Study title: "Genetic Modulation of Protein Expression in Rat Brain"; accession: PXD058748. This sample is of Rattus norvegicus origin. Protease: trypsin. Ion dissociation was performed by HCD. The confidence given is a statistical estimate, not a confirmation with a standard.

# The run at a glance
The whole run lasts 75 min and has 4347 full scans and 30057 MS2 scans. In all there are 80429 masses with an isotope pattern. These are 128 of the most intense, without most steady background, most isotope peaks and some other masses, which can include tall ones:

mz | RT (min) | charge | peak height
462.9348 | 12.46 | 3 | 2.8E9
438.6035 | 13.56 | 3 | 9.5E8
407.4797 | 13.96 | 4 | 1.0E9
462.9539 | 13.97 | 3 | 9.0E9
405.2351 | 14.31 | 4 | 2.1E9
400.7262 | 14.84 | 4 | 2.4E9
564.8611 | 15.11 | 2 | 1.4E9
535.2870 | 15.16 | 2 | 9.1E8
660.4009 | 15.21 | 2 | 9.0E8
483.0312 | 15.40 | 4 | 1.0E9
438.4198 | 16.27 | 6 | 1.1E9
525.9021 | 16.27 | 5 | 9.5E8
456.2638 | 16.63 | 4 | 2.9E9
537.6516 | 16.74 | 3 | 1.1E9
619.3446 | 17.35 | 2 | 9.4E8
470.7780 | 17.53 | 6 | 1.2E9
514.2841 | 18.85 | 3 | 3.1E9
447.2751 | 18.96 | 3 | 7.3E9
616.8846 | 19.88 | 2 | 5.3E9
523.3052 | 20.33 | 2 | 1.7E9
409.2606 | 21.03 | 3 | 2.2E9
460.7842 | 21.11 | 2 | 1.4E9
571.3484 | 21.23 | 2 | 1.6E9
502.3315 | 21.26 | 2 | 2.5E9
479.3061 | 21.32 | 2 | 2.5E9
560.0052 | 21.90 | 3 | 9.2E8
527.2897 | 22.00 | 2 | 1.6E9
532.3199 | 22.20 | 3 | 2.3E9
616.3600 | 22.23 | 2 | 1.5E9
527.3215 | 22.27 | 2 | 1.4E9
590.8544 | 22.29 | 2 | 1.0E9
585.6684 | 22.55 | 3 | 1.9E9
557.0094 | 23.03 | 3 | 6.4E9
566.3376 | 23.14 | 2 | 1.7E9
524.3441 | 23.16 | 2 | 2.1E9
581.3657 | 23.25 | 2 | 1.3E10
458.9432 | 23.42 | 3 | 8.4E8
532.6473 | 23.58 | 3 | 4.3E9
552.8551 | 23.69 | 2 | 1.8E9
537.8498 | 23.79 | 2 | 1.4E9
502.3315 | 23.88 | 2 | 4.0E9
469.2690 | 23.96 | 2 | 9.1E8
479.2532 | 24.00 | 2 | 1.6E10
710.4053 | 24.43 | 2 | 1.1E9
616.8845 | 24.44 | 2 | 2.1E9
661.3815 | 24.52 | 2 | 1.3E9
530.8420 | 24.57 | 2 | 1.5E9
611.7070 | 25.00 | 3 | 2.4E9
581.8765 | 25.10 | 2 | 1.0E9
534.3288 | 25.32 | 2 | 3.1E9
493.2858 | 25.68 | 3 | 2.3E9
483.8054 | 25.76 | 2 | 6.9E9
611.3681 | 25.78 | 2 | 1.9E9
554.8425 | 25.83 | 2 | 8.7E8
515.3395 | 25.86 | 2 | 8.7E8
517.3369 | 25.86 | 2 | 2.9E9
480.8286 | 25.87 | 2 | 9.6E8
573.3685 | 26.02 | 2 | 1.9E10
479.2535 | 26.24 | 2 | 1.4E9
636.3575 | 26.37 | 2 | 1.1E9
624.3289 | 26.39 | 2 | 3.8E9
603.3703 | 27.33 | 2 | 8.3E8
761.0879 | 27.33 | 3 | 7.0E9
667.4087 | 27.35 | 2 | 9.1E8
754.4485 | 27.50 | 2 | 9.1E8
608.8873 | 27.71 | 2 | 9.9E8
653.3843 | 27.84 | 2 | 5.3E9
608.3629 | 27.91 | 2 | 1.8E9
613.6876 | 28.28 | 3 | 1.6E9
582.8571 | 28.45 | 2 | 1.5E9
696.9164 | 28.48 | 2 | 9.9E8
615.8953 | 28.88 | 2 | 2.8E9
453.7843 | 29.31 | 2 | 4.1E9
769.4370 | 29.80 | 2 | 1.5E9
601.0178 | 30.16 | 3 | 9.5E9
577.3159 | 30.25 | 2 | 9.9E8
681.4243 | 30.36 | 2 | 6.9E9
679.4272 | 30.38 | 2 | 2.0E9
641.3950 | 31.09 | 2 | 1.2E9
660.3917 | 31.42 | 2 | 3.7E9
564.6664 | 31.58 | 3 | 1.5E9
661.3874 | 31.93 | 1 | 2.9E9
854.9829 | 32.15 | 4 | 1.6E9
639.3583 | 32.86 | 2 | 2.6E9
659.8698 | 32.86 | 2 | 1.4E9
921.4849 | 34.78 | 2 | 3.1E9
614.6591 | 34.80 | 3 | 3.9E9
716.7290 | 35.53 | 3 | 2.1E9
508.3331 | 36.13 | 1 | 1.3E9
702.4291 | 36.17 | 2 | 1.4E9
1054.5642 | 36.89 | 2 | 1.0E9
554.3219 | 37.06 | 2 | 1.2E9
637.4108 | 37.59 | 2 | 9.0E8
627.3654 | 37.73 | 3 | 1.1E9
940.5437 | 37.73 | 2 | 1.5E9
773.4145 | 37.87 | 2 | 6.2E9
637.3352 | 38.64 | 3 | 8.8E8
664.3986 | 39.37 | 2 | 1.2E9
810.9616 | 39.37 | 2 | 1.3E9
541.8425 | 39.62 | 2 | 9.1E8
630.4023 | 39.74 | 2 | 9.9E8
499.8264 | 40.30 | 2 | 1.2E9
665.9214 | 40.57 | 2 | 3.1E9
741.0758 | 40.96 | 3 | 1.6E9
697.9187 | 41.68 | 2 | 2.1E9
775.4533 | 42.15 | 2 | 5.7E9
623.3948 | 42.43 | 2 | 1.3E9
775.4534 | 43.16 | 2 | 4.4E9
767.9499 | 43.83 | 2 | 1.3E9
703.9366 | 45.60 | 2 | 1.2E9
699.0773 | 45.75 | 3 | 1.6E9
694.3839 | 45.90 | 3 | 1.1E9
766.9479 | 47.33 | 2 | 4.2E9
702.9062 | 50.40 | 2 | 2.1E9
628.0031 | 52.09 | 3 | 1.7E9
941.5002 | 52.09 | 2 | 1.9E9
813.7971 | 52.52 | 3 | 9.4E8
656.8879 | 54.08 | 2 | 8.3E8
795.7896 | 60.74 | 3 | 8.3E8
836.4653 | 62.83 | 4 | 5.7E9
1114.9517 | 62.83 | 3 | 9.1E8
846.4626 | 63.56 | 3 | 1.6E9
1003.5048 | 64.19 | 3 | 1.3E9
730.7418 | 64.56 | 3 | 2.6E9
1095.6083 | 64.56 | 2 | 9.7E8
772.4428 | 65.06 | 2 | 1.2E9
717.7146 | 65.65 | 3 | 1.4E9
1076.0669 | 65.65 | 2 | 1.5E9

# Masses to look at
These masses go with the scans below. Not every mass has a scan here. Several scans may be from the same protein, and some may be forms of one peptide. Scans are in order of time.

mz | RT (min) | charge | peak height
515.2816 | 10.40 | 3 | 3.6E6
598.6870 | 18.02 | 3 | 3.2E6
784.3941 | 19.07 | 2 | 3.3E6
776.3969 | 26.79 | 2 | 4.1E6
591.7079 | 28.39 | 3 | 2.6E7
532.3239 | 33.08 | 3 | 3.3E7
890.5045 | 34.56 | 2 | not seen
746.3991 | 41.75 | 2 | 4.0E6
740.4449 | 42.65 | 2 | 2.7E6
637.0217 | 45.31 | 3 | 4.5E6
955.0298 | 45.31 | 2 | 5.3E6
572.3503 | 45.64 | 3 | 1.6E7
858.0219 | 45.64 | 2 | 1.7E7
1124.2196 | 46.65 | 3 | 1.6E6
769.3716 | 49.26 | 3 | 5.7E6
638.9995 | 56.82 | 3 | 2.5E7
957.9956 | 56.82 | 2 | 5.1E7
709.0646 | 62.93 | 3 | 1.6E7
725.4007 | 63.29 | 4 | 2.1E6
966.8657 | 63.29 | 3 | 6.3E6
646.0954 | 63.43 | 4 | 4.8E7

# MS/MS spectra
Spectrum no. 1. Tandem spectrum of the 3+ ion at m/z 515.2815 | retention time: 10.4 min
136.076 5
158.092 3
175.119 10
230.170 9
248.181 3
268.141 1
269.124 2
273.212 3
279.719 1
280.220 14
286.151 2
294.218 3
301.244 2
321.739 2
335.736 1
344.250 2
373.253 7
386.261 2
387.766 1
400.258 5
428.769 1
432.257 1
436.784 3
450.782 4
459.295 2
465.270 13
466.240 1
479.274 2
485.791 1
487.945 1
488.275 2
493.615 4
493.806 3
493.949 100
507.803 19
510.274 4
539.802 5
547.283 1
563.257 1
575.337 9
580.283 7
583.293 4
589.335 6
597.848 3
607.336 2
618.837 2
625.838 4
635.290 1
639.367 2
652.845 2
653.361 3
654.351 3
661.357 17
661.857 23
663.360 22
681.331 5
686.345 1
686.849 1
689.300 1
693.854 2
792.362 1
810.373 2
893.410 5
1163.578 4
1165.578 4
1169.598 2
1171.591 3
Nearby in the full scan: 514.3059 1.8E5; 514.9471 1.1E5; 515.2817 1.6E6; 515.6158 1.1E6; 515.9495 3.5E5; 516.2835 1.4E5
Sequences that fit:
1. [+229.1629]-K[+229.1629]M[+15.9949]ETNYQR	90%
Source protein: Elongator complex protein 1 (Elp1, Q8VHU4)
Identified fragments: 175.119 -> y1 | 466.240 -> y3 | 580.283 -> y4 | 681.331 -> y5 | 810.373 -> y6 | 294.218 -> b1 2+ | 432.257 -> b3 2+ | 539.802 -> b5 2+ | 158.092 -> y1-NH3 | 286.151 -> y2-NH3 | 563.257 -> y4-NH3 | 792.362 -> y6-H2O | 893.410 -> y7-CH4SO | 493.949 -> prec-CH4SO 3+ | 136.076 -> imm(Y) | 230.170 -> intact tag

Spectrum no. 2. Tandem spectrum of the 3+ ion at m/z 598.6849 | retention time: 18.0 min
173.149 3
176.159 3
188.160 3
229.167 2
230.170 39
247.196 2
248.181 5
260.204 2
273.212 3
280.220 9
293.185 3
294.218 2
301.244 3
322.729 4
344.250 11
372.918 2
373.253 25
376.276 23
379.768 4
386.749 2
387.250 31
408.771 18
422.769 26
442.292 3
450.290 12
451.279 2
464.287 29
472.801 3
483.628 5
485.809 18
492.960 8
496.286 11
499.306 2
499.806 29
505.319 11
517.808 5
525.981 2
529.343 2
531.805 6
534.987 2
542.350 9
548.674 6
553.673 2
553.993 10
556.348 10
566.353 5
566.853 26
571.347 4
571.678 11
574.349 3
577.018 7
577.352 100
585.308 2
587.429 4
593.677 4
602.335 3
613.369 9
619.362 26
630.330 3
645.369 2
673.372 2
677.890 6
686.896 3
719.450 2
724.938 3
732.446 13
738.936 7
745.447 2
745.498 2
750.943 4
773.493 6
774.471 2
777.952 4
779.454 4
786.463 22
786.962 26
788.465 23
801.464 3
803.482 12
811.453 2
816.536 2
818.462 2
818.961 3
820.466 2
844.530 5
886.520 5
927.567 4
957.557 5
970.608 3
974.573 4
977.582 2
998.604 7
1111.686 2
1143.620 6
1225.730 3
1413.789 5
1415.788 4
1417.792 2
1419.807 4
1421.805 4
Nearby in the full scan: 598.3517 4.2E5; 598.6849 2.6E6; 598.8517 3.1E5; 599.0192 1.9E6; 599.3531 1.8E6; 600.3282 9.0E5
Sequences that fit:
1. [+229.1629]-K[+229.1629]GEAM[+15.9949]ALNEK[+229.1629]	99%
Source protein: G protein-coupled receptor kinase 6 (Grk6, P97711) (or a close relative)
Identified fragments: 376.276 -> y1 | 505.319 -> y2 | 619.362 -> y3 | 732.446 -> y4 | 803.482 -> y5 | 587.429 -> b1 | 294.218 -> b1 2+ | 322.729 -> b2 2+ | 773.493 -> b3 | 387.250 -> b3 2+ | 844.530 -> b4 | 422.769 -> b4 2+ | 496.286 -> b5 2+ | 531.805 -> b6 2+ | 645.369 -> b8 2+ | 602.335 -> y3-NH3 | 786.463 -> y5-NH3 | 886.520 -> y6-CH4SO | 957.557 -> y7-CH4SO | 1143.620 -> y9-CH4SO | 927.567 -> b5-CH4SO | 998.604 -> b6-CH4SO | 1111.686 -> b7-CH4SO | 1225.730 -> b8-CH4SO | 745.498 -> a3 | 816.536 -> a4 | 577.352 -> prec-CH4SO 3+ | 230.170 -> intact tag

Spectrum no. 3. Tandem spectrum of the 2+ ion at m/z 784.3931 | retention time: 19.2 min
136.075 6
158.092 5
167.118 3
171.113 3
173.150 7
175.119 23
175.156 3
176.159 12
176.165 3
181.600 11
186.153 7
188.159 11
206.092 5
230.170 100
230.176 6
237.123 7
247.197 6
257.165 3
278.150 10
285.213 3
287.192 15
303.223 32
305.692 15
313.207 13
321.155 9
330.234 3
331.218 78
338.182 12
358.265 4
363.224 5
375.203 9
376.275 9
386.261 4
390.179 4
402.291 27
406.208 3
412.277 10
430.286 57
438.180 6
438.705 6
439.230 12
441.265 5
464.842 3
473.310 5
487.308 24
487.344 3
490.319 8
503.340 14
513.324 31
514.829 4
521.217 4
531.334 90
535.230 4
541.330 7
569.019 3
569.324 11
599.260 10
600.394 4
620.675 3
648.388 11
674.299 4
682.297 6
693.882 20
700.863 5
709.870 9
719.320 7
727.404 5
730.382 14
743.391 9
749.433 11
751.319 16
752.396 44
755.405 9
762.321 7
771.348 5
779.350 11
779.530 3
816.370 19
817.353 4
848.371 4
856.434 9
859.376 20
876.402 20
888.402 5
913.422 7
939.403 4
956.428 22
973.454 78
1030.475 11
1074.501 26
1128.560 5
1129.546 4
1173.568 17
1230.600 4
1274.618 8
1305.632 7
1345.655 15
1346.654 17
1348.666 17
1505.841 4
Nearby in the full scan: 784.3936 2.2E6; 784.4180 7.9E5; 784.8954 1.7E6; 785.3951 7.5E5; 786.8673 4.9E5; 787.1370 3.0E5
Sequences that fit:
1. [+229.1629]-TVTPPPM[+15.9949]C[+57.0215]TYR	99%
Source protein: Elongator complex protein 1 (Elp1, Q8VHU4)
Identified fragments: 175.119 -> y1 | 338.182 -> y2 | 439.230 -> y3 | 599.260 -> y4 | 331.218 -> b1 | 430.286 -> b2 | 531.334 -> b3 | 1230.600 -> b9 | 158.092 -> y1-NH3 | 321.155 -> y2-NH3 | 682.297 -> y5-CH4SO | 779.350 -> y6-CH4SO | 876.402 -> y7-CH4SO | 973.454 -> y8-CH4SO | 1074.501 -> y9-CH4SO | 1173.568 -> y10-CH4SO | 412.277 -> b2-H2O | 513.324 -> b3-H2O | 303.223 -> a1 | 402.291 -> a2 | 503.340 -> a3 | 752.396 -> prec-CH4SO 2+ | 136.075 -> imm(Y) | 230.170 -> intact tag

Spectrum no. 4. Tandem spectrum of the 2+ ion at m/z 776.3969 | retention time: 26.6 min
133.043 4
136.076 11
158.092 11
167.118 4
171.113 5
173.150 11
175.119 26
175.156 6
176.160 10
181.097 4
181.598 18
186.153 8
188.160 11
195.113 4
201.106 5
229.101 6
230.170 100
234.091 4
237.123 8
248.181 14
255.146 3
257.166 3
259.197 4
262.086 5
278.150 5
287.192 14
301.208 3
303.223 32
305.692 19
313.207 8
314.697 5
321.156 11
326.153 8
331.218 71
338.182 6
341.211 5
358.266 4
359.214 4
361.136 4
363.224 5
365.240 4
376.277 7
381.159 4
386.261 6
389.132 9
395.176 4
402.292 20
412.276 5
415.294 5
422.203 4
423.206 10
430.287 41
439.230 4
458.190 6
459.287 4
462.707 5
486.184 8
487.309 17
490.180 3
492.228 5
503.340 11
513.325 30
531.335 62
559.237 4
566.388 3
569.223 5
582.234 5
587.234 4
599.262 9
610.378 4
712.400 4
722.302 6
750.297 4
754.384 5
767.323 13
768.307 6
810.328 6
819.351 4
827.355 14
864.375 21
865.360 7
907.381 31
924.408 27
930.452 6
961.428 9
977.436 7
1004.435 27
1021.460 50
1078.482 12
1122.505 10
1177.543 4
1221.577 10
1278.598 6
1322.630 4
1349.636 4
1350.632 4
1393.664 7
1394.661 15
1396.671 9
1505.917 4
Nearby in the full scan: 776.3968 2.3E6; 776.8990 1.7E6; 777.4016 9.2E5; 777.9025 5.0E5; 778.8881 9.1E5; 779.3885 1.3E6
Relative to scan 3, this peptide measures about 15.99 Da lighter. Recurring here: that scan's b1, b2, b3, y1, y2, y3 and y4.
Sequences that fit:
1. [+229.1629]-TVTPPPMC[+57.0215]TYR	99%
Source protein: Elongator complex protein 1 (Elp1, Q8VHU4)
Identified fragments: 175.119 -> y1 | 338.182 -> y2 | 439.230 -> y3 | 599.262 -> y4 | 827.355 -> y6 | 924.408 -> y7 | 462.707 -> y7 2+ | 1021.460 -> y8 | 1122.505 -> y9 | 1221.577 -> y10 | 331.218 -> b1 | 430.287 -> b2 | 531.335 -> b3 | 158.092 -> y1-NH3 | 321.156 -> y2-NH3 | 422.203 -> y3-NH3 | 582.234 -> y4-NH3 | 810.328 -> y6-NH3 | 907.381 -> y7-NH3 | 1004.435 -> y8-NH3 | 412.276 -> b2-H2O | 513.325 -> b3-H2O | 610.378 -> b4-H2O | 303.223 -> a1 | 402.292 -> a2 | 503.340 -> a3 | 167.118 -> PP-CO internal | 195.113 -> PP internal | 201.106 -> PM-CO internal | 229.101 -> PM internal | 234.091 -> C[+57.0215]T-CO internal | 262.086 -> C[+57.0215]T internal | 326.153 -> PPM internal | 389.132 -> PMC[+57.0215] internal | 423.206 -> PPPM internal | 486.184 -> PPMC[+57.0215] internal | 490.180 -> PMC[+57.0215]T internal | 587.234 -> PPMC[+57.0215]T internal | 750.297 -> PPMC[+57.0215]TY internal | 133.043 -> imm(C(cam)) | 136.076 -> imm(Y) | 230.170 -> intact tag

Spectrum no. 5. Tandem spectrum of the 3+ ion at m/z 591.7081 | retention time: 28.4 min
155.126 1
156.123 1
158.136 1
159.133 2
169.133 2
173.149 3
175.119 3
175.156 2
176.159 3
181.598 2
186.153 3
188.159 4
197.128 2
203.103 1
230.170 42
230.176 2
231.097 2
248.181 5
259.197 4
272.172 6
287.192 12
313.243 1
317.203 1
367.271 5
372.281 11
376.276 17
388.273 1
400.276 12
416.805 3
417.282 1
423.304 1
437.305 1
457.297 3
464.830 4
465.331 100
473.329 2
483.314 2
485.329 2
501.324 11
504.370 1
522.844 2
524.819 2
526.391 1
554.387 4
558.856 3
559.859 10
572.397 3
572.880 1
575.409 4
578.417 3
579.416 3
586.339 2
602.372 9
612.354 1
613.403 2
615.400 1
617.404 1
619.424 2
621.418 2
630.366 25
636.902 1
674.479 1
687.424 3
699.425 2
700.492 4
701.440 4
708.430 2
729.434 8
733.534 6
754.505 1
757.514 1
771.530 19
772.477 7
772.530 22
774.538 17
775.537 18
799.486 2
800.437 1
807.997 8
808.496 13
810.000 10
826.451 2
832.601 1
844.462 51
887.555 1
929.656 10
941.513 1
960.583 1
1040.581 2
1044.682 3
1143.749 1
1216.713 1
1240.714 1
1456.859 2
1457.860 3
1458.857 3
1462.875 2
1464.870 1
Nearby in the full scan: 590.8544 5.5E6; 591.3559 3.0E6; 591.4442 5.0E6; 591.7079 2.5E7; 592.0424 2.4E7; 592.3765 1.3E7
Sequences that fit:
1. [+229.1629]-GLTEVDPVK[+229.1629]K[+229.1629]	99%
Source protein: Elongator complex protein 1 (Elp1, Q8VHU4)
Identified fragments: 376.276 -> y1 | 733.534 -> y2 | 367.271 -> y2 2+ | 832.601 -> y3 | 416.805 -> y3 2+ | 929.656 -> y4 | 465.331 -> y4 2+ | 1044.682 -> y5 | 522.844 -> y5 2+ | 1143.749 -> y6 | 636.902 -> y7 2+ | 687.424 -> y8 2+ | 287.192 -> b1 | 400.276 -> b2 | 501.324 -> b3 | 630.366 -> b4 | 729.434 -> b5 | 844.462 -> b6 | 941.513 -> b7 | 1040.581 -> b8 | 699.425 -> b9 2+ | 483.314 -> b3-H2O | 612.354 -> b4-H2O | 826.451 -> b6-H2O | 259.197 -> a1 | 372.281 -> a2 | 473.329 -> a3 | 602.372 -> a4 | 701.440 -> a5 | 169.133 -> PV-CO internal | 197.128 -> PV internal | 203.103 -> TE-CO internal | 231.097 -> TE internal | 554.387 -> PVK[+229.1629] internal | 230.170 -> intact tag

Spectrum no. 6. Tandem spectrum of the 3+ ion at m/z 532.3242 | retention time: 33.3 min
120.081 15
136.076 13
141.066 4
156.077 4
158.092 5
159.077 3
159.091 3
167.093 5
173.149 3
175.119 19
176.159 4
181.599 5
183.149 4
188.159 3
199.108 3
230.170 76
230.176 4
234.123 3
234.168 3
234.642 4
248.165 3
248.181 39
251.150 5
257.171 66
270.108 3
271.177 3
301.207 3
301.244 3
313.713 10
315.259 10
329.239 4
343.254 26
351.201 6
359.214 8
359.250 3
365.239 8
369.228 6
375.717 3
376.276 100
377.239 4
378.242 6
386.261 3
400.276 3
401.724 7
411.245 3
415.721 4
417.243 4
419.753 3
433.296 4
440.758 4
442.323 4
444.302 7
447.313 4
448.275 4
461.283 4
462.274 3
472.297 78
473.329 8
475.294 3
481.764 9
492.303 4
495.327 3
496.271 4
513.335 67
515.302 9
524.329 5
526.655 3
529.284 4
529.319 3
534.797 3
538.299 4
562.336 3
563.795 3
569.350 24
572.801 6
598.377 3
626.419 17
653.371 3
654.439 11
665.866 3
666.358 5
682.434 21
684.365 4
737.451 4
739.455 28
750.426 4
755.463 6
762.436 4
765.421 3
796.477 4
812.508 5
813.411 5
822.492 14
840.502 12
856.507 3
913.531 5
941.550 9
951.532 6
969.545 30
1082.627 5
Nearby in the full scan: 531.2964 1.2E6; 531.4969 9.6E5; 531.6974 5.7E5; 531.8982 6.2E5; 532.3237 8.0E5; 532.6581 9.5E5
Sequences that fit:
1. [+229.1629]-LEPLGTELHK[+229.1629]	99%
Source protein: Apolipoprotein A-I (Apoa1, P04639)
Identified fragments: 376.276 -> y1 | 513.335 -> y2 | 257.171 -> y2 2+ | 626.419 -> y3 | 313.713 -> y3 2+ | 755.463 -> y4 | 856.507 -> y5 | 913.531 -> y6 | 562.336 -> y8 2+ | 343.254 -> b1 | 472.297 -> b2 | 569.350 -> b3 | 682.434 -> b4 | 739.455 -> b5 | 840.502 -> b6 | 969.545 -> b7 | 1082.627 -> b8 | 359.250 -> y1-NH3 | 495.327 -> y2-H2O | 737.451 -> y4-H2O | 369.228 -> y4-H2O 2+ | 419.753 -> y5-H2O 2+ | 822.492 -> b6-H2O | 951.532 -> b7-H2O | 315.259 -> a1 | 444.302 -> a2 | 654.439 -> a4 | 812.508 -> a6 | 941.550 -> a7 | 141.066 -> GT-H2O internal | 159.077 -> GT internal | 251.150 -> LH internal | 230.170 -> intact tag

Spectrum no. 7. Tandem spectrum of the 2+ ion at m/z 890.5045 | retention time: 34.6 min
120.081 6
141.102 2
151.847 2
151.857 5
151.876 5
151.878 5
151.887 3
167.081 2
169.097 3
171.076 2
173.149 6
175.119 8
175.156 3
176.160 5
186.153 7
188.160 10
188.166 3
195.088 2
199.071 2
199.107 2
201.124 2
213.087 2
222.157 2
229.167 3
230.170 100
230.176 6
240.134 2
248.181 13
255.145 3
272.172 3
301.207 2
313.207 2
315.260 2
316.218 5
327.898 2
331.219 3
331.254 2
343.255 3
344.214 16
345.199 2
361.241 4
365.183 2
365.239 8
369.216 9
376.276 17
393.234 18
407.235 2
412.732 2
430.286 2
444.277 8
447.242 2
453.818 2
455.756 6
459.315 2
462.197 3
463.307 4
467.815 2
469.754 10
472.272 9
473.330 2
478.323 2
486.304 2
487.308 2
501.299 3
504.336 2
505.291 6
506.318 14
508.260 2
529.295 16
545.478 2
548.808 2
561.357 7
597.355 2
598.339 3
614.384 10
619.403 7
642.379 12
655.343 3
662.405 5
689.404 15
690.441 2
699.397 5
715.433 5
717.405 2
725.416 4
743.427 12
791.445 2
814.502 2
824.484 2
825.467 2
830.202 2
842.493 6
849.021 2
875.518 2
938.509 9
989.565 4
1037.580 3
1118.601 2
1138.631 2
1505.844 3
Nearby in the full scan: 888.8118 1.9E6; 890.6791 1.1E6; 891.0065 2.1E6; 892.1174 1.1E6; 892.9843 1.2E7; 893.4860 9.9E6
Sequences that fit:
1. [+229.1629]-NQGLTVFETGQK[+229.1629]	99%
Source protein: Pre-mRNA-processing factor 17 (Cdc40, B2RYC1)
Identified fragments: 376.276 -> y1 | 504.336 -> y2 | 561.357 -> y3 | 662.405 -> y4 | 791.445 -> y5 | 938.509 -> y6 | 1037.580 -> y7 | 1138.631 -> y8 | 344.214 -> b1 | 472.272 -> b2 | 529.295 -> b3 | 642.379 -> b4 | 743.427 -> b5 | 842.493 -> b6 | 989.565 -> b7 | 1118.601 -> b8 | 487.308 -> y2-NH3 | 725.416 -> b5-H2O | 824.484 -> b6-H2O | 825.467 -> b6-NH3 | 316.218 -> a1 | 444.277 -> a2 | 501.299 -> a3 | 614.384 -> a4 | 715.433 -> a5 | 814.502 -> a6 | 120.081 -> imm(F) | 230.170 -> intact tag

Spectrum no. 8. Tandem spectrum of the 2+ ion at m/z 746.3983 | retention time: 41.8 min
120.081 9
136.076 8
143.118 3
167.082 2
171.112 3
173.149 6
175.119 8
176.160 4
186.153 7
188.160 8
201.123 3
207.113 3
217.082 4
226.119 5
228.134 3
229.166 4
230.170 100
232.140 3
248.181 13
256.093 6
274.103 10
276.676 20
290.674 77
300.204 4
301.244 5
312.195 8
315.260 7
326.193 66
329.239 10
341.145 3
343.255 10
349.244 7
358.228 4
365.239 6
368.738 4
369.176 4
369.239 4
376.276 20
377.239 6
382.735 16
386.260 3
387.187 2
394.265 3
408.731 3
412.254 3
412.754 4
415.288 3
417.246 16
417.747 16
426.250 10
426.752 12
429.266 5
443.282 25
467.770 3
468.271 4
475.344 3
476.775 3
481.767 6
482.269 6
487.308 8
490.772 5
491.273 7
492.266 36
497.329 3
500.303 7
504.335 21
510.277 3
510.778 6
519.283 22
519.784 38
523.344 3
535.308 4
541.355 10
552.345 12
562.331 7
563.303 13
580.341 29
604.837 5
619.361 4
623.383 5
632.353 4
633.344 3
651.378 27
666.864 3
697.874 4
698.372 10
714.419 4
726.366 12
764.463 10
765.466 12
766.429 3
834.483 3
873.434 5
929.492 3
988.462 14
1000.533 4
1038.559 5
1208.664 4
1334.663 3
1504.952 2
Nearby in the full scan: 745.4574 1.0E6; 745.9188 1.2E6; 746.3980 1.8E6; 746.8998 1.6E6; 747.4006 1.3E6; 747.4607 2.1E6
Sequences that fit:
1. [+229.1629]-FDAYFDQK[+229.1629]	99%
Source protein: Choline kinase alpha (Chka, Q01134)
Identified fragments: 376.276 -> y1 | 504.335 -> y2 | 619.361 -> y3 | 766.429 -> y4 | 929.492 -> y5 | 1000.533 -> y6 | 377.239 -> b1 | 492.266 -> b2 | 563.303 -> b3 | 726.366 -> b4 | 873.434 -> b5 | 988.462 -> b6 | 487.308 -> y2-NH3 | 349.244 -> a1 | 535.308 -> a3 | 698.372 -> a4 | 120.081 -> imm(F) | 136.076 -> imm(Y) | 230.170 -> intact tag

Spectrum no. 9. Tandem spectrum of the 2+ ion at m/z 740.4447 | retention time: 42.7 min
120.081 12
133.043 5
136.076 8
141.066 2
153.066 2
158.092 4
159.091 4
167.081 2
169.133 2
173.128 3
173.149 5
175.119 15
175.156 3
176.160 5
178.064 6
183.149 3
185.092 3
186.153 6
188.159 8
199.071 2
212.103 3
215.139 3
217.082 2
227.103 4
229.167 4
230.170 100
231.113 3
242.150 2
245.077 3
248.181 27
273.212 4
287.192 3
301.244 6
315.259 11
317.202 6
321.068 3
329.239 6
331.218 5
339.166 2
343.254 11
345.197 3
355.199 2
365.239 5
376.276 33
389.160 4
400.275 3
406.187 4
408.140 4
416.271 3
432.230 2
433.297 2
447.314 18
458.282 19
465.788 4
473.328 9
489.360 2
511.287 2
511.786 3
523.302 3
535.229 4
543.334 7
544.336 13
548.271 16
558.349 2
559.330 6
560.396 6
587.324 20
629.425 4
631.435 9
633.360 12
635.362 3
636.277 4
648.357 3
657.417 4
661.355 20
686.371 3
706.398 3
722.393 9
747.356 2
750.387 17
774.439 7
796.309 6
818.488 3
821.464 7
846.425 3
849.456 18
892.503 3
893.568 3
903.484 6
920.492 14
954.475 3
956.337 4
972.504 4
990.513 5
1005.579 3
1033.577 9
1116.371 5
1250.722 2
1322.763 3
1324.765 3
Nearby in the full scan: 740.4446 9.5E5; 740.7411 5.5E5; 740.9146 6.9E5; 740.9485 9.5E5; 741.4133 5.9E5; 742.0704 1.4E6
Sequences that fit:
1. [+229.1629]-LDEYVAIAK[+229.1629]	99%
Source protein: Rcor3 protein (Rcor3, B5DFE7)
Identified fragments: 376.276 -> y1 | 447.314 -> y2 | 560.396 -> y3 | 631.435 -> y4 | 893.568 -> y6 | 343.254 -> b1 | 458.282 -> b2 | 587.324 -> b3 | 750.387 -> b4 | 849.456 -> b5 | 920.492 -> b6 | 1033.577 -> b7 | 1005.579 -> y7-NH3 | 315.259 -> a1 | 559.330 -> a3 | 722.393 -> a4 | 821.464 -> a5 | 892.503 -> a6 | 408.140 -> DEY internal | 136.076 -> imm(Y) | 230.170 -> intact tag

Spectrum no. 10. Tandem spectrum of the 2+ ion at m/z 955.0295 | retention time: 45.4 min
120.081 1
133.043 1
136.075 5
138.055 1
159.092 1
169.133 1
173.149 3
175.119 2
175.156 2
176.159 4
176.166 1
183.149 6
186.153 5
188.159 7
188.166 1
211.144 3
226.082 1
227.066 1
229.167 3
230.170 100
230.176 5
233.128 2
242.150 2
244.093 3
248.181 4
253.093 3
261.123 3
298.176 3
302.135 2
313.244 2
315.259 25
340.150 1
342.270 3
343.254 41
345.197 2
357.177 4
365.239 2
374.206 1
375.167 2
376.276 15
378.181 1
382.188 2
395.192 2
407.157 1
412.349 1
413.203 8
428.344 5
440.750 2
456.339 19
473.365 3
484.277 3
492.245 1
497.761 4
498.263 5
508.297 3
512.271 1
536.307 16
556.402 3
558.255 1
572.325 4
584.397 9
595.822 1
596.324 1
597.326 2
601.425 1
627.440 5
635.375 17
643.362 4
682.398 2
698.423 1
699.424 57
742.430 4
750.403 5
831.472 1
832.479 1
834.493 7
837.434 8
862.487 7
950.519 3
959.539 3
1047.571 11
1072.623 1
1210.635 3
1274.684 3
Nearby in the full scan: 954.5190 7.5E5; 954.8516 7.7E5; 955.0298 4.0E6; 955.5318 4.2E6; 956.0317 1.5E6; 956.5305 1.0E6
Sequences that fit:
1. [+229.1629]-LLQDYPISDVC[+57.0215]K[+229.1629]	99%
Source protein: TBC1 domain family, member 13 (Tbc1d13, A0ABK0LAM5)
Identified fragments: 376.276 -> y1 | 536.307 -> y2 | 635.375 -> y3 | 750.403 -> y4 | 837.434 -> y5 | 950.519 -> y6 | 1047.571 -> y7 | 1210.635 -> y8 | 343.254 -> b1 | 456.339 -> b2 | 584.397 -> b3 | 699.424 -> b4 | 862.487 -> b5 | 959.539 -> b6 | 1072.623 -> b7 | 1274.684 -> b9 | 682.398 -> b4-NH3 | 315.259 -> a1 | 428.344 -> a2 | 556.402 -> a3 | 834.493 -> a5 | 183.149 -> PI-CO internal | 211.144 -> PI internal | 233.128 -> YP-CO internal | 242.150 -> LQ internal | 244.093 -> QD internal | 261.123 -> YP internal | 298.176 -> PIS internal | 302.135 -> SDV internal | 357.177 -> LQD internal | 374.206 -> YPI internal | 407.157 -> QDY internal | 413.203 -> PISD internal | 512.271 -> PISDV internal | 133.043 -> imm(C(cam)) | 136.075 -> imm(Y) | 230.170 -> intact tag
Another precursor seems to contribute: [+229.1629]-NLDAVHDITVAYPYNIPQTEK[+229.1629] [z=3] - 572.325 -> b3 | 643.362 -> b4 | 742.430 -> b5 | 831.472 -> y5

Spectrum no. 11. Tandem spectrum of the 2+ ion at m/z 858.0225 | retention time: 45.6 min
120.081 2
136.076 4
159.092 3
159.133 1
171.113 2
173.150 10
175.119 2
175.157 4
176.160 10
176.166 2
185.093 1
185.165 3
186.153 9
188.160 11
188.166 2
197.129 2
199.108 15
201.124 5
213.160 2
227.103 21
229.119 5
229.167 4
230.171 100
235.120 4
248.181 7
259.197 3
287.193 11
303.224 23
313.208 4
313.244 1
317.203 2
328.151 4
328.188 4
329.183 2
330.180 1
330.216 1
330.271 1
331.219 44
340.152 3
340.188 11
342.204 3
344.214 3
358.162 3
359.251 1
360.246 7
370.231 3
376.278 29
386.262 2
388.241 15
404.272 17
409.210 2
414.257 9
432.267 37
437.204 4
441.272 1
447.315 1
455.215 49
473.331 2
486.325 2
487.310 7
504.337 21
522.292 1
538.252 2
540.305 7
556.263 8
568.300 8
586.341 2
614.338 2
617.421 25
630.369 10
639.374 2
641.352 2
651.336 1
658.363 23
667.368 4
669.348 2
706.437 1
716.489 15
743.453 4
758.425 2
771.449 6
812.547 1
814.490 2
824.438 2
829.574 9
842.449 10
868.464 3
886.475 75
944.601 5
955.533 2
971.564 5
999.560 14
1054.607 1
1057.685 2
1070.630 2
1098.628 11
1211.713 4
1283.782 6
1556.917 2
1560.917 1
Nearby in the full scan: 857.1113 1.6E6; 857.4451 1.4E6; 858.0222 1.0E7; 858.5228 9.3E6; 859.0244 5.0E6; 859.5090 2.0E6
Sequences that fit:
1. [+229.1629]-TTPELDIVLQK[+229.1629]	99%
Source protein: Elongator complex protein 1 (Elp1, Q8VHU4)
Identified fragments: 376.278 -> y1 | 504.337 -> y2 | 617.421 -> y3 | 716.489 -> y4 | 829.574 -> y5 | 944.601 -> y6 | 1057.685 -> y7 | 1283.782 -> y9 | 331.219 -> b1 | 432.267 -> b2 | 658.363 -> b4 | 771.449 -> b5 | 886.475 -> b6 | 999.560 -> b7 | 1098.628 -> b8 | 1211.713 -> b9 | 359.251 -> y1-NH3 | 486.325 -> y2-H2O | 487.310 -> y2-NH3 | 812.547 -> y5-NH3 | 414.257 -> b2-H2O | 868.464 -> b6-H2O | 303.224 -> a1 | 404.272 -> a2 | 630.369 -> a4 | 743.453 -> a5 | 971.564 -> a7 | 1070.630 -> a8 | 171.113 -> TP-CO internal | 185.165 -> IV-CO internal | 199.108 -> TP internal | 201.124 -> LD-CO internal | 213.160 -> IV internal | 227.103 -> PE internal | 229.119 -> LD internal | 328.151 -> TPE internal | 328.188 -> DIV internal | 340.152 -> ELD-H2O internal | 340.188 -> PEL internal | 342.204 -> LDI internal | 358.162 -> ELD internal | 441.272 -> LDIV internal | 455.215 -> PELD internal | 568.300 -> PELDI internal | 667.368 -> PELDIV internal | 230.171 -> intact tag

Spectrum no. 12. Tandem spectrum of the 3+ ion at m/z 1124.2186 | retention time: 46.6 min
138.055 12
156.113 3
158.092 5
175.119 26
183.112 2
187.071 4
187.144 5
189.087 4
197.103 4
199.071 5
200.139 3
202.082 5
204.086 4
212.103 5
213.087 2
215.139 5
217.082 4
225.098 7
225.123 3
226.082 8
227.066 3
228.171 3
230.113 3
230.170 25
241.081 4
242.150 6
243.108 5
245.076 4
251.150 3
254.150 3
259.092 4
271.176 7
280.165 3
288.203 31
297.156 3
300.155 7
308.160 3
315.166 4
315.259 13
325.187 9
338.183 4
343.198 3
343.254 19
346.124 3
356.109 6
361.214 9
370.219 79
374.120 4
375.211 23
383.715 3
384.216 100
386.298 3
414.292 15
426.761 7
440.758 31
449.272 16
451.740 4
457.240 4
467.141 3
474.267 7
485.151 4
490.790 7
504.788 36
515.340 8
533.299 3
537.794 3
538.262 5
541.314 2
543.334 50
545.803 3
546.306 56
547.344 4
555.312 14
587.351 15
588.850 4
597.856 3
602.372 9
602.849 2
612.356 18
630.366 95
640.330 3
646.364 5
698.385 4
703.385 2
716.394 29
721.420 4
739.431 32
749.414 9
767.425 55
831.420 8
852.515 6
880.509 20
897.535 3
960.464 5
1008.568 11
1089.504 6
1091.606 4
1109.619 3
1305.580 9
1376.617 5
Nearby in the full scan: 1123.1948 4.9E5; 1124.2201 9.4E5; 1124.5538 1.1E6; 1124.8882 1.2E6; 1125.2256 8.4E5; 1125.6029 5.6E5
Sequences that fit:
1. [+229.1629]-IAESHLQTISNLSENQASEEEDELGELR	99%
Source protein: Protein phosphatase 1 regulatory subunit 1B (Ppp1r1b, Q6J4I0)
Identified fragments: 175.119 -> y1 | 288.203 -> y2 | 474.267 -> y4 | 587.351 -> y5 | 716.394 -> y6 | 831.420 -> y7 | 960.464 -> y8 | 1089.504 -> y9 | 1305.580 -> y11 | 1376.617 -> y12 | 343.254 -> b1 | 414.292 -> b2 | 543.334 -> b3 | 630.366 -> b4 | 767.425 -> b5 | 384.216 -> b5 2+ | 880.509 -> b6 | 440.758 -> b6 2+ | 1008.568 -> b7 | 504.788 -> b7 2+ | 1109.619 -> b8 | 555.312 -> b8 2+ | 158.092 -> y1-NH3 | 271.176 -> y2-NH3 | 457.240 -> y4-NH3 | 698.385 -> y6-H2O | 612.356 -> b4-H2O | 749.414 -> b5-H2O | 375.211 -> b5-H2O 2+ | 1091.606 -> b8-H2O | 546.306 -> b8-H2O 2+ | 602.849 -> b9-H2O 2+ | 646.364 -> b10-H2O 2+ | 703.385 -> b11-H2O 2+ | 315.259 -> a1 | 386.298 -> a2 | 515.340 -> a3 | 602.372 -> a4 | 739.431 -> a5 | 852.515 -> a6 | 187.071 -> GE internal | 187.144 -> TI-CO internal | 189.087 -> ES-CO internal | 197.103 -> SH-CO internal | 199.071 -> ES-H2O internal | 202.082 -> SN internal | 212.103 -> QT-H2O internal | 215.139 -> TI internal | 217.082 -> ES internal | 225.098 -> SH internal | 227.066 -> ED-H2O internal | 230.113 -> QT internal | 241.081 -> EE-H2O internal | 242.150 -> LQ internal | 243.108 -> NQ internal | 245.076 -> ED internal | 251.150 -> HL internal | 259.092 -> EE internal | 297.156 -> ISN-H2O internal | 300.155 -> ELG internal | 315.166 -> ISN internal | 325.187 -> LQT-H2O internal | 338.183 -> SHL internal | 343.198 -> LQT internal | 346.124 -> SEE internal | 356.109 -> EED-H2O internal | 374.120 -> EED internal | 230.170 -> intact tag

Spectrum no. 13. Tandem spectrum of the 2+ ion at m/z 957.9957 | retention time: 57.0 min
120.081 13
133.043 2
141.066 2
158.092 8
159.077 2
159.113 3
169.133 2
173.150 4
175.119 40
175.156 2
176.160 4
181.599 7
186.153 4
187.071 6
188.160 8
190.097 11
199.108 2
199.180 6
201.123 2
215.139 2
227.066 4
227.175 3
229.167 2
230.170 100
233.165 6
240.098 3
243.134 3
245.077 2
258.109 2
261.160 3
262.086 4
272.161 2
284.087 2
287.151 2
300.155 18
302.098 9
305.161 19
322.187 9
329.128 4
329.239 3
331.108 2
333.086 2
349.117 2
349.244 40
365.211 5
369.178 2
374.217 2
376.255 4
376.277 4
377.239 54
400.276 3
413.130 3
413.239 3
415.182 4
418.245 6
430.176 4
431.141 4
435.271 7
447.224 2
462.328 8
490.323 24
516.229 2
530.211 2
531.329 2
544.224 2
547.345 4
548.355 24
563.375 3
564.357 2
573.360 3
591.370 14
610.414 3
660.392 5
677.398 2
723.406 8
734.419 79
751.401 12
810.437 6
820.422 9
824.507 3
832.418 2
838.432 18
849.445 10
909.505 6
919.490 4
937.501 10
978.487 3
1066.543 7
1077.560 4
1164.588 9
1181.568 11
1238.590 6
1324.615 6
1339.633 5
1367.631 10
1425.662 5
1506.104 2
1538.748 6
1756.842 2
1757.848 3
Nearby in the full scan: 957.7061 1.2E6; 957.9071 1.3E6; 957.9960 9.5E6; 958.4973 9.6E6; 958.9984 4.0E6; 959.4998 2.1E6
Sequences that fit:
1. [+229.1629]-FLTC[+57.0215]SVEDGELIFR	99%
Source protein: Phytanoyl-CoA hydroxylase-interacting protein (Phyhip, Q568Z9)
Identified fragments: 175.119 -> y1 | 322.187 -> y2 | 435.271 -> y3 | 548.355 -> y4 | 677.398 -> y5 | 734.419 -> y6 | 849.445 -> y7 | 978.487 -> y8 | 1077.560 -> y9 | 1164.588 -> y10 | 1324.615 -> y11 | 1425.662 -> y12 | 1538.748 -> y13 | 377.239 -> b1 | 490.323 -> b2 | 591.370 -> b3 | 751.401 -> b4 | 838.432 -> b5 | 937.501 -> b6 | 1066.543 -> b7 | 1181.568 -> b8 | 1238.590 -> b9 | 1367.631 -> b10 | 158.092 -> y1-NH3 | 305.161 -> y2-NH3 | 418.245 -> y3-NH3 | 531.329 -> y4-NH3 | 832.418 -> y7-NH3 | 573.360 -> b3-H2O | 820.422 -> b5-H2O | 919.490 -> b6-H2O | 349.244 -> a1 | 462.328 -> a2 | 563.375 -> a3 | 723.406 -> a4 | 810.437 -> a5 | 909.505 -> a6 | 1339.633 -> a10 | 159.077 -> GE-CO internal | 187.071 -> GE internal | 199.180 -> LI-CO internal | 215.139 -> LT internal | 227.066 -> ED-H2O internal | 227.175 -> LI internal | 233.165 -> IF-CO internal | 243.134 -> EL internal | 245.077 -> ED internal | 261.160 -> IF internal | 262.086 -> TC[+57.0215] internal | 284.087 -> EDG-H2O internal | 300.155 -> GEL internal | 302.098 -> EDG internal | 331.108 -> TC[+57.0215]S-H2O internal | 349.117 -> TC[+57.0215]S internal | 413.239 -> GELI internal | 415.182 -> DGEL internal | 431.141 -> EDGE internal | 120.081 -> imm(F) | 133.043 -> imm(C(cam)) | 230.170 -> intact tag

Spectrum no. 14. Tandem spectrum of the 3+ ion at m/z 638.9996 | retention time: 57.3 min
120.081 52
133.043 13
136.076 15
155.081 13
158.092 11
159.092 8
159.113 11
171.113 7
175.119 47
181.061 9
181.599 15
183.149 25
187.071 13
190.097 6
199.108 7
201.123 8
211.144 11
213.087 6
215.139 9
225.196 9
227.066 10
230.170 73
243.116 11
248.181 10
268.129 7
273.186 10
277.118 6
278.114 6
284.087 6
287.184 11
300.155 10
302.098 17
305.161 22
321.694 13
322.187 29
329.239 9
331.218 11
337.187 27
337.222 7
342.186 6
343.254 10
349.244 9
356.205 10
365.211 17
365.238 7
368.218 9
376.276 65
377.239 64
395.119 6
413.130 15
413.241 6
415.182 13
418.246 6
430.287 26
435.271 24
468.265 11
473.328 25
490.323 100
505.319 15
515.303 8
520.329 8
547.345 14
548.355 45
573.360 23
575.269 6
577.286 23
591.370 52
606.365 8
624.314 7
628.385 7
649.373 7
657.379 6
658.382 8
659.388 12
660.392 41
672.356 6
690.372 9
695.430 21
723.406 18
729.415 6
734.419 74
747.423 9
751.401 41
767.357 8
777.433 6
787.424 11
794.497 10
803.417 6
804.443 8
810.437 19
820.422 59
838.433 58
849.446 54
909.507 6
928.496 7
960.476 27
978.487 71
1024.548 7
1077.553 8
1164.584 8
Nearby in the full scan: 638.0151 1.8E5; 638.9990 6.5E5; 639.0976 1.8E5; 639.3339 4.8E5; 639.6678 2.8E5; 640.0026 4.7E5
Same neutral mass as scan 13, at another charge and at about the same time. Recurring here: scan 13's y2, y3, y4, y6, y7, y8, y9 and y10.
Sequences that fit:
1. [+229.1629]-FLTC[+57.0215]SVEDGELIFR	99%
Source protein: Phytanoyl-CoA hydroxylase-interacting protein (Phyhip, Q568Z9)
Identified fragments: 175.119 -> y1 | 322.187 -> y2 | 435.271 -> y3 | 548.355 -> y4 | 734.419 -> y6 | 849.446 -> y7 | 978.487 -> y8 | 1077.553 -> y9 | 1164.584 -> y10 | 377.239 -> b1 | 490.323 -> b2 | 591.370 -> b3 | 751.401 -> b4 | 838.433 -> b5 | 158.092 -> y1-NH3 | 305.161 -> y2-NH3 | 418.246 -> y3-NH3 | 659.388 -> y5-H2O | 960.476 -> y8-H2O | 573.360 -> b3-H2O | 820.422 -> b5-H2O | 349.244 -> a1 | 723.406 -> a4 | 810.437 -> a5 | 187.071 -> GE internal | 215.139 -> LT internal | 284.087 -> EDG-H2O internal | 300.155 -> GEL internal | 302.098 -> EDG internal | 413.241 -> GELI internal | 415.182 -> DGEL internal | 120.081 -> imm(F) | 133.043 -> imm(C(cam)) | 230.170 -> intact tag

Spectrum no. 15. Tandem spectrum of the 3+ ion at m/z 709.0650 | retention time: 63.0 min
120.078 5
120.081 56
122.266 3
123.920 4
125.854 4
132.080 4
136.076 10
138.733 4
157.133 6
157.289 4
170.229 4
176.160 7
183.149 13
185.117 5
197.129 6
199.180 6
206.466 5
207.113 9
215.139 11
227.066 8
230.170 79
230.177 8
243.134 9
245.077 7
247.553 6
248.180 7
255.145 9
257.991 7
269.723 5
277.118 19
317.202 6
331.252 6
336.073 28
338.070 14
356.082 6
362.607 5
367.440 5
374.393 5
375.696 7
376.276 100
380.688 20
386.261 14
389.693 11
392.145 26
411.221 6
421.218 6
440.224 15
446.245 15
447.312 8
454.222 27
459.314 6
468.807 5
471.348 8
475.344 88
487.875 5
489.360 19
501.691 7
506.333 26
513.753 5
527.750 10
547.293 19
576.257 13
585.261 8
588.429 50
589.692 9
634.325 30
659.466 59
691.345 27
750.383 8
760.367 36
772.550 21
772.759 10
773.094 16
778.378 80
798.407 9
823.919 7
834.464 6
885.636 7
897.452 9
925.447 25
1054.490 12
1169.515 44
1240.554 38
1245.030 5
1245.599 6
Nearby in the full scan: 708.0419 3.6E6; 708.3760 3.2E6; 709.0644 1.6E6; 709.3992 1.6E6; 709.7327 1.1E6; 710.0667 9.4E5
Sequences that fit:
1. [+229.1629]-SETSGSFEDALLAIVK[+229.1629]	99%
Source protein: Annexin A4 (Anxa4, P55260)
Identified fragments: 376.276 -> y1 | 475.344 -> y2 | 588.429 -> y3 | 659.466 -> y4 | 772.550 -> y5 | 885.636 -> y6 | 317.202 -> b1 | 446.245 -> b2 | 547.293 -> b3 | 634.325 -> b4 | 691.345 -> b5 | 778.378 -> b6 | 925.447 -> b7 | 1054.490 -> b8 | 1169.515 -> b9 | 1240.554 -> b10 | 760.367 -> b6-H2O | 750.383 -> a6 | 897.452 -> a7 | 227.066 -> ED-H2O internal | 245.077 -> ED internal | 277.118 -> FE internal | 392.145 -> FED internal | 120.081 -> imm(F) | 230.170 -> intact tag

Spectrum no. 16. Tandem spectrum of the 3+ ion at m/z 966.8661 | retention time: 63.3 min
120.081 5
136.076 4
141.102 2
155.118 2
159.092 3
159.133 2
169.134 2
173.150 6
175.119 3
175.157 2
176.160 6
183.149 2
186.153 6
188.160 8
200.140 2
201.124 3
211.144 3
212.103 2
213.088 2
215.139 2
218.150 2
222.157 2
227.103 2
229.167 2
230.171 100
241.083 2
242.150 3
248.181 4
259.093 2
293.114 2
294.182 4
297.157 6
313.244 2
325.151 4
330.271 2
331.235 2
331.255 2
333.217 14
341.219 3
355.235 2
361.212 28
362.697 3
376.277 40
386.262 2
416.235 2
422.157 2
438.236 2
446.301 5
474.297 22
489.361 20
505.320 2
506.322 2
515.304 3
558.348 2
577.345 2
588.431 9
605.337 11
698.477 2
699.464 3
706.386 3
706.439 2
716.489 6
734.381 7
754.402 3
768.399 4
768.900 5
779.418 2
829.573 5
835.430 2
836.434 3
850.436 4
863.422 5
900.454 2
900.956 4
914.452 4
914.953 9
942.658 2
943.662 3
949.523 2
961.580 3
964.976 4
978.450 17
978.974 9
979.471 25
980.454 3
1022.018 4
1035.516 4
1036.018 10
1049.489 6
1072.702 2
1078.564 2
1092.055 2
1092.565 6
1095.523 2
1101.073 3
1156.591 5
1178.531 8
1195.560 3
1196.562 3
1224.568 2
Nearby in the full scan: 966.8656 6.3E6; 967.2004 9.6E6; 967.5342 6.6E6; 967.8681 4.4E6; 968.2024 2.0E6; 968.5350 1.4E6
Sequences that fit:
1. [+229.1629]-MLMEEDAEK[+229.1629]YEELLQVIK[+229.1629]	99%
Source protein: NADPH-dependent 3-demethoxyubiquinone 3-hydroxylase, mitochondrial (Coq7, Q63619)
Identified fragments: 376.277 -> y1 | 489.361 -> y2 | 588.431 -> y3 | 716.489 -> y4 | 829.573 -> y5 | 942.658 -> y6 | 361.212 -> b1 | 474.297 -> b2 | 605.337 -> b3 | 734.381 -> b4 | 863.422 -> b5 | 978.450 -> b6 | 1049.489 -> b7 | 1178.531 -> b8 | 768.399 -> b9 2+ | 914.452 -> b11 2+ | 978.974 -> b12 2+ | 1035.516 -> b13 2+ | 1092.055 -> b14 2+ | 698.477 -> y4-H2O | 699.464 -> y4-NH3 | 333.217 -> a1 | 446.301 -> a2 | 577.345 -> a3 | 706.386 -> a4 | 835.430 -> a5 | 241.083 -> EE-H2O internal | 242.150 -> LQ internal | 259.093 -> EE internal | 293.114 -> YE internal | 341.219 -> LQV internal | 355.235 -> LLQ internal | 422.157 -> YEE internal | 558.348 -> AEK[+229.1629] internal | 779.418 -> EK[+229.1629]YE internal | 136.076 -> imm(Y) | 230.171 -> intact tag | 768.900 -> b9 2+ isotope | 914.953 -> b11 2+ isotope

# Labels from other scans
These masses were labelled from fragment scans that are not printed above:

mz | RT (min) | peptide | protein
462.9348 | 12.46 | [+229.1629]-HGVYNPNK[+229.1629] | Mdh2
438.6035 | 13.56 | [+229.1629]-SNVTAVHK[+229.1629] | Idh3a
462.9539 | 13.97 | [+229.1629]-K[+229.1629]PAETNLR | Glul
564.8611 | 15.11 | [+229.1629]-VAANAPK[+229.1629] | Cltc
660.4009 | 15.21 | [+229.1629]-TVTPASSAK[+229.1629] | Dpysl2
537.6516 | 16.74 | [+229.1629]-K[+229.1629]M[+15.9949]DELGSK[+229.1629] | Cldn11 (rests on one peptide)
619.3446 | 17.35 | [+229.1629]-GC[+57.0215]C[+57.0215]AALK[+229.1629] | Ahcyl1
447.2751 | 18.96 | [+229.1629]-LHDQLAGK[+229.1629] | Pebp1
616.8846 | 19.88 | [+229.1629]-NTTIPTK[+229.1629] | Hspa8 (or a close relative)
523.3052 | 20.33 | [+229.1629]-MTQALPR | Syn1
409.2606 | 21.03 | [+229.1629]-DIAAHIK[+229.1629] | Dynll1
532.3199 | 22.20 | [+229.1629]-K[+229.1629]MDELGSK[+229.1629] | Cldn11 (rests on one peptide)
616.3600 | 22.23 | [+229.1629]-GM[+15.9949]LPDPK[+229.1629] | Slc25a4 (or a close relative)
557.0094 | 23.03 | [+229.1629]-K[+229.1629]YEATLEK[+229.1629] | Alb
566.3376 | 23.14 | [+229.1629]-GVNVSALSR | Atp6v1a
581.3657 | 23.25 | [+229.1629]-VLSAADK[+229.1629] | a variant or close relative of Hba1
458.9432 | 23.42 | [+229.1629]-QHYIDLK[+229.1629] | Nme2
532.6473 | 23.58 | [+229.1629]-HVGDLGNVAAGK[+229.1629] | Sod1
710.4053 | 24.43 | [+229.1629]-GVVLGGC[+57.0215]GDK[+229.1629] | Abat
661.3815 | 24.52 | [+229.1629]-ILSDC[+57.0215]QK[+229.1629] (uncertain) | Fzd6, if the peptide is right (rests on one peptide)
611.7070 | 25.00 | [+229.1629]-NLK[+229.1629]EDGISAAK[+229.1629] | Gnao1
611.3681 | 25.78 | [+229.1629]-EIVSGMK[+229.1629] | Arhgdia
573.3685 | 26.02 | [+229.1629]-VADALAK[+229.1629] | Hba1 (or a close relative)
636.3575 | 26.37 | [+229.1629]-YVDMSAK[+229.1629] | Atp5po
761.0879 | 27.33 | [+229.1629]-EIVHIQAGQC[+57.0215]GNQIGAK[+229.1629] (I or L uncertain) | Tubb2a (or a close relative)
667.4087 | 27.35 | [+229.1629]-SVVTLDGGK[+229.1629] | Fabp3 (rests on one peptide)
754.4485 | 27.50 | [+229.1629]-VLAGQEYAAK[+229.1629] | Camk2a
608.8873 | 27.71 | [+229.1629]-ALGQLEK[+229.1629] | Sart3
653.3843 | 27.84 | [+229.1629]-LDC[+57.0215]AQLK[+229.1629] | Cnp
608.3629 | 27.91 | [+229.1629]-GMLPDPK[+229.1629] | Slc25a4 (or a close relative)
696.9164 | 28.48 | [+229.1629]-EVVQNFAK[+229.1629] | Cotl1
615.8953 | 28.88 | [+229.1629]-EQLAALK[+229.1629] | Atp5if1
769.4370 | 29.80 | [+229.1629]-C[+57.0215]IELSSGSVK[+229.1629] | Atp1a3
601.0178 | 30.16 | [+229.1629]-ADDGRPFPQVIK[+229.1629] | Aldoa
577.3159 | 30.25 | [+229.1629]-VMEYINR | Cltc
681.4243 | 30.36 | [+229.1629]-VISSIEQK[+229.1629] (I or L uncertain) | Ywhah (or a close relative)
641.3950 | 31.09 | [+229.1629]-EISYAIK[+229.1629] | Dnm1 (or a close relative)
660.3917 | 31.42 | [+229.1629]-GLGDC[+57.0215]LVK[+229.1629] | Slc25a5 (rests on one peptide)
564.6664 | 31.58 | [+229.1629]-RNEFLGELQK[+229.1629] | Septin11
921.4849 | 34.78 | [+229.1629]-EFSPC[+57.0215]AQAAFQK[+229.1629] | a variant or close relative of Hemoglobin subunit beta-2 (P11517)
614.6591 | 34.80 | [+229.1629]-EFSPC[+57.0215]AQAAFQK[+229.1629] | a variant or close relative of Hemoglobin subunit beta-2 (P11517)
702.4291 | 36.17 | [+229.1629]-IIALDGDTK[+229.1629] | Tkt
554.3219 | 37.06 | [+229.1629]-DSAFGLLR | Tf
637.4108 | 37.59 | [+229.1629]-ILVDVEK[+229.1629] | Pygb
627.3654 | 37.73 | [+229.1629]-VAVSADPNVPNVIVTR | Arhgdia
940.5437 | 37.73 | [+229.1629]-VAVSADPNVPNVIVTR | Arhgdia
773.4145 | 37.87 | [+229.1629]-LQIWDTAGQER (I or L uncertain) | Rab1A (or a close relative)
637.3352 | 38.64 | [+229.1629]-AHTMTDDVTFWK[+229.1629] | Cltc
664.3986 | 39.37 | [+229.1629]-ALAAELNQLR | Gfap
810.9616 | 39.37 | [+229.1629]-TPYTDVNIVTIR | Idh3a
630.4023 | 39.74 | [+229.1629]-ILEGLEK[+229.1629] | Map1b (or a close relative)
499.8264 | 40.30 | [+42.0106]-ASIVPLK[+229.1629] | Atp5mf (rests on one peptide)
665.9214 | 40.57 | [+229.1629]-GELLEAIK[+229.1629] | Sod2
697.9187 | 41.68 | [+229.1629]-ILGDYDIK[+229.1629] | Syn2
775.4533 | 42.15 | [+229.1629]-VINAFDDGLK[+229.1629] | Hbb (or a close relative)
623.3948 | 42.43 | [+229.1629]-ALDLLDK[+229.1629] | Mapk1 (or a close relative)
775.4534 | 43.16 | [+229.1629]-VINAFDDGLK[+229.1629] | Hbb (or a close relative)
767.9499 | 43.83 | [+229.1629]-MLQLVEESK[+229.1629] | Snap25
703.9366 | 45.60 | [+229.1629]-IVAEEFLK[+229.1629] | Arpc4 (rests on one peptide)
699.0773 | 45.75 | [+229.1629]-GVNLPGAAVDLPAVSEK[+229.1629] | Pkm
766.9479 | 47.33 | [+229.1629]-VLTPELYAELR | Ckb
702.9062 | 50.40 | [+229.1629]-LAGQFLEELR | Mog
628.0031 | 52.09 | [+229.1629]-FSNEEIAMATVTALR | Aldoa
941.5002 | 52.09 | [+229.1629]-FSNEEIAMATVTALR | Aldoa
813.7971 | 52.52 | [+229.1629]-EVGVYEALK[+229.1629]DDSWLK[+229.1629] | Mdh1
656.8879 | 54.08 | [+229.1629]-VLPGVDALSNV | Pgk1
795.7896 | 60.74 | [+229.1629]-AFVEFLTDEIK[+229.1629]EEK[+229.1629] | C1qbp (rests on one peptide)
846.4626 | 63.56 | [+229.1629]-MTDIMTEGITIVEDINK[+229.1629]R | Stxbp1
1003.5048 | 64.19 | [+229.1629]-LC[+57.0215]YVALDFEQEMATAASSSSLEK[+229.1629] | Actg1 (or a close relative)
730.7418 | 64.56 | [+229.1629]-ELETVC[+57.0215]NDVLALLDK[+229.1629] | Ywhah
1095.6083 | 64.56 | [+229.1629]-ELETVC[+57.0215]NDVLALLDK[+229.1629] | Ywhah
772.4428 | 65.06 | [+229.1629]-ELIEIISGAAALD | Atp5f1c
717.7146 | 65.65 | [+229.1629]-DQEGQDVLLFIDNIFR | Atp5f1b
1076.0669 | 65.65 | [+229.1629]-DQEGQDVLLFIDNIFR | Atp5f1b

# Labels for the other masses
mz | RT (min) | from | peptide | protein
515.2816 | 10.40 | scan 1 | [+229.1629]-K[+229.1629]M[+15.9949]ETNYQR | Elp1
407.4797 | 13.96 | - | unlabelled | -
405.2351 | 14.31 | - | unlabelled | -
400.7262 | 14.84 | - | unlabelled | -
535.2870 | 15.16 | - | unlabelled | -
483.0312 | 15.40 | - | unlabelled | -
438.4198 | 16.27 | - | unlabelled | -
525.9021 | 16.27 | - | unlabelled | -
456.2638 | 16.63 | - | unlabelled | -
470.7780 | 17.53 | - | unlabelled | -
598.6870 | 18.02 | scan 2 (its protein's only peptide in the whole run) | [+229.1629]-K[+229.1629]GEAM[+15.9949]ALNEK[+229.1629] | Grk6 (or a close relative) (rests on one peptide)
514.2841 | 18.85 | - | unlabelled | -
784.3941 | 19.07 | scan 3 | [+229.1629]-TVTPPPM[+15.9949]C[+57.0215]TYR | Elp1
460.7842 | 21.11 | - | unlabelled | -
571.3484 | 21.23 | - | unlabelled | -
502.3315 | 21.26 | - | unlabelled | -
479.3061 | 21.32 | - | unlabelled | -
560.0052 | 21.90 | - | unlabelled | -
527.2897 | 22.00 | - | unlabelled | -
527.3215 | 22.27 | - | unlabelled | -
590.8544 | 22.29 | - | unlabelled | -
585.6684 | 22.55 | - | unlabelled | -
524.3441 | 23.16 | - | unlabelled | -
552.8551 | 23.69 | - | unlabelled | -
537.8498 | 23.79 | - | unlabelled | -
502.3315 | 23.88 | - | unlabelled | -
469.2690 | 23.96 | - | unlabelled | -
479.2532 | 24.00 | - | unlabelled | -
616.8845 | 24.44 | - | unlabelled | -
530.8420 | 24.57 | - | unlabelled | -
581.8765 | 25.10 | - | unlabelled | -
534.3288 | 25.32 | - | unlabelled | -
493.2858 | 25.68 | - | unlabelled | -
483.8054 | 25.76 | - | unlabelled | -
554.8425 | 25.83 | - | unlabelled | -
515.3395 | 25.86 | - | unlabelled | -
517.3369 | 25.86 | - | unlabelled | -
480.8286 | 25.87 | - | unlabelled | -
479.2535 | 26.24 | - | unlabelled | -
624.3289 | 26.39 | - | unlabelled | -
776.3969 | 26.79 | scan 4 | [+229.1629]-TVTPPPMC[+57.0215]TYR | Elp1
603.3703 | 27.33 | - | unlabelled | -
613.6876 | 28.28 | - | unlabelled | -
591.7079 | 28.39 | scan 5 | [+229.1629]-GLTEVDPVK[+229.1629]K[+229.1629] | Elp1
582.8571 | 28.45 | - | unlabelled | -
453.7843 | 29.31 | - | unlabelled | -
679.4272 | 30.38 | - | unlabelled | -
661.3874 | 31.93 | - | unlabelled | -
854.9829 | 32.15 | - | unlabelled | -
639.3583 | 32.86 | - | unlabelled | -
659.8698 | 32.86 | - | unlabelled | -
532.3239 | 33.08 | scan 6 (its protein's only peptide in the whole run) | [+229.1629]-LEPLGTELHK[+229.1629] | Apoa1 (rests on one peptide)
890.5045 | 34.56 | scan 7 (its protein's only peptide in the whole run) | [+229.1629]-NQGLTVFETGQK[+229.1629] | Cdc40 (rests on one peptide)
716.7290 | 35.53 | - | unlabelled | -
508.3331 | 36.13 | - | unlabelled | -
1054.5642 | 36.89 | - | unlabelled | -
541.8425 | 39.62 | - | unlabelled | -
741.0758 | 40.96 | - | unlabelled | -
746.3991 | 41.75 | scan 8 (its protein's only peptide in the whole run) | [+229.1629]-FDAYFDQK[+229.1629] | Chka (rests on one peptide)
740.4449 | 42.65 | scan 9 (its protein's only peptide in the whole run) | [+229.1629]-LDEYVAIAK[+229.1629] | Rcor3 (rests on one peptide)
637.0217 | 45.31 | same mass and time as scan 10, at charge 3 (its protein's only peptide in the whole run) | [+229.1629]-LLQDYPISDVC[+57.0215]K[+229.1629] | Tbc1d13 (rests on one peptide)
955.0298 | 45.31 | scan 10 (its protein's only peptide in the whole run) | [+229.1629]-LLQDYPISDVC[+57.0215]K[+229.1629] | Tbc1d13 (rests on one peptide)
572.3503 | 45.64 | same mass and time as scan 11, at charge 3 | [+229.1629]-TTPELDIVLQK[+229.1629] | Elp1
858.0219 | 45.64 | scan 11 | [+229.1629]-TTPELDIVLQK[+229.1629] | Elp1
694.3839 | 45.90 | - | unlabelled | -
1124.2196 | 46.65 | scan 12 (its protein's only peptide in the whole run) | [+229.1629]-IAESHLQTISNLSENQASEEEDELGELR | Ppp1r1b (rests on one peptide)
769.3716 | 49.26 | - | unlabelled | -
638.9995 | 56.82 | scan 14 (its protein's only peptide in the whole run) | [+229.1629]-FLTC[+57.0215]SVEDGELIFR | Phyhip (rests on one peptide)
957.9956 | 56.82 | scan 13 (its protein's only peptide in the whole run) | [+229.1629]-FLTC[+57.0215]SVEDGELIFR | Phyhip (rests on one peptide)
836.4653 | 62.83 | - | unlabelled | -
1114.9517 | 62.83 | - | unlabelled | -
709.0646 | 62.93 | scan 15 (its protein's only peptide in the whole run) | [+229.1629]-SETSGSFEDALLAIVK[+229.1629] | Anxa4 (rests on one peptide)
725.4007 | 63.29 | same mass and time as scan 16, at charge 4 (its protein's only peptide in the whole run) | [+229.1629]-MLMEEDAEK[+229.1629]YEELLQVIK[+229.1629] | Coq7 (rests on one peptide)
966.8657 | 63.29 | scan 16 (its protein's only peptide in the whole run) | [+229.1629]-MLMEEDAEK[+229.1629]YEELLQVIK[+229.1629] | Coq7 (rests on one peptide)
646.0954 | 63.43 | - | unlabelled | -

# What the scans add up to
- Scans 1, 3, 4, 5 and 11: 4 peptides of Elongator complex protein 1 (Elp1, Q8VHU4). These scans cover residues 40-49, 407-417, 846-856 and 925-932 of its 1331 residues.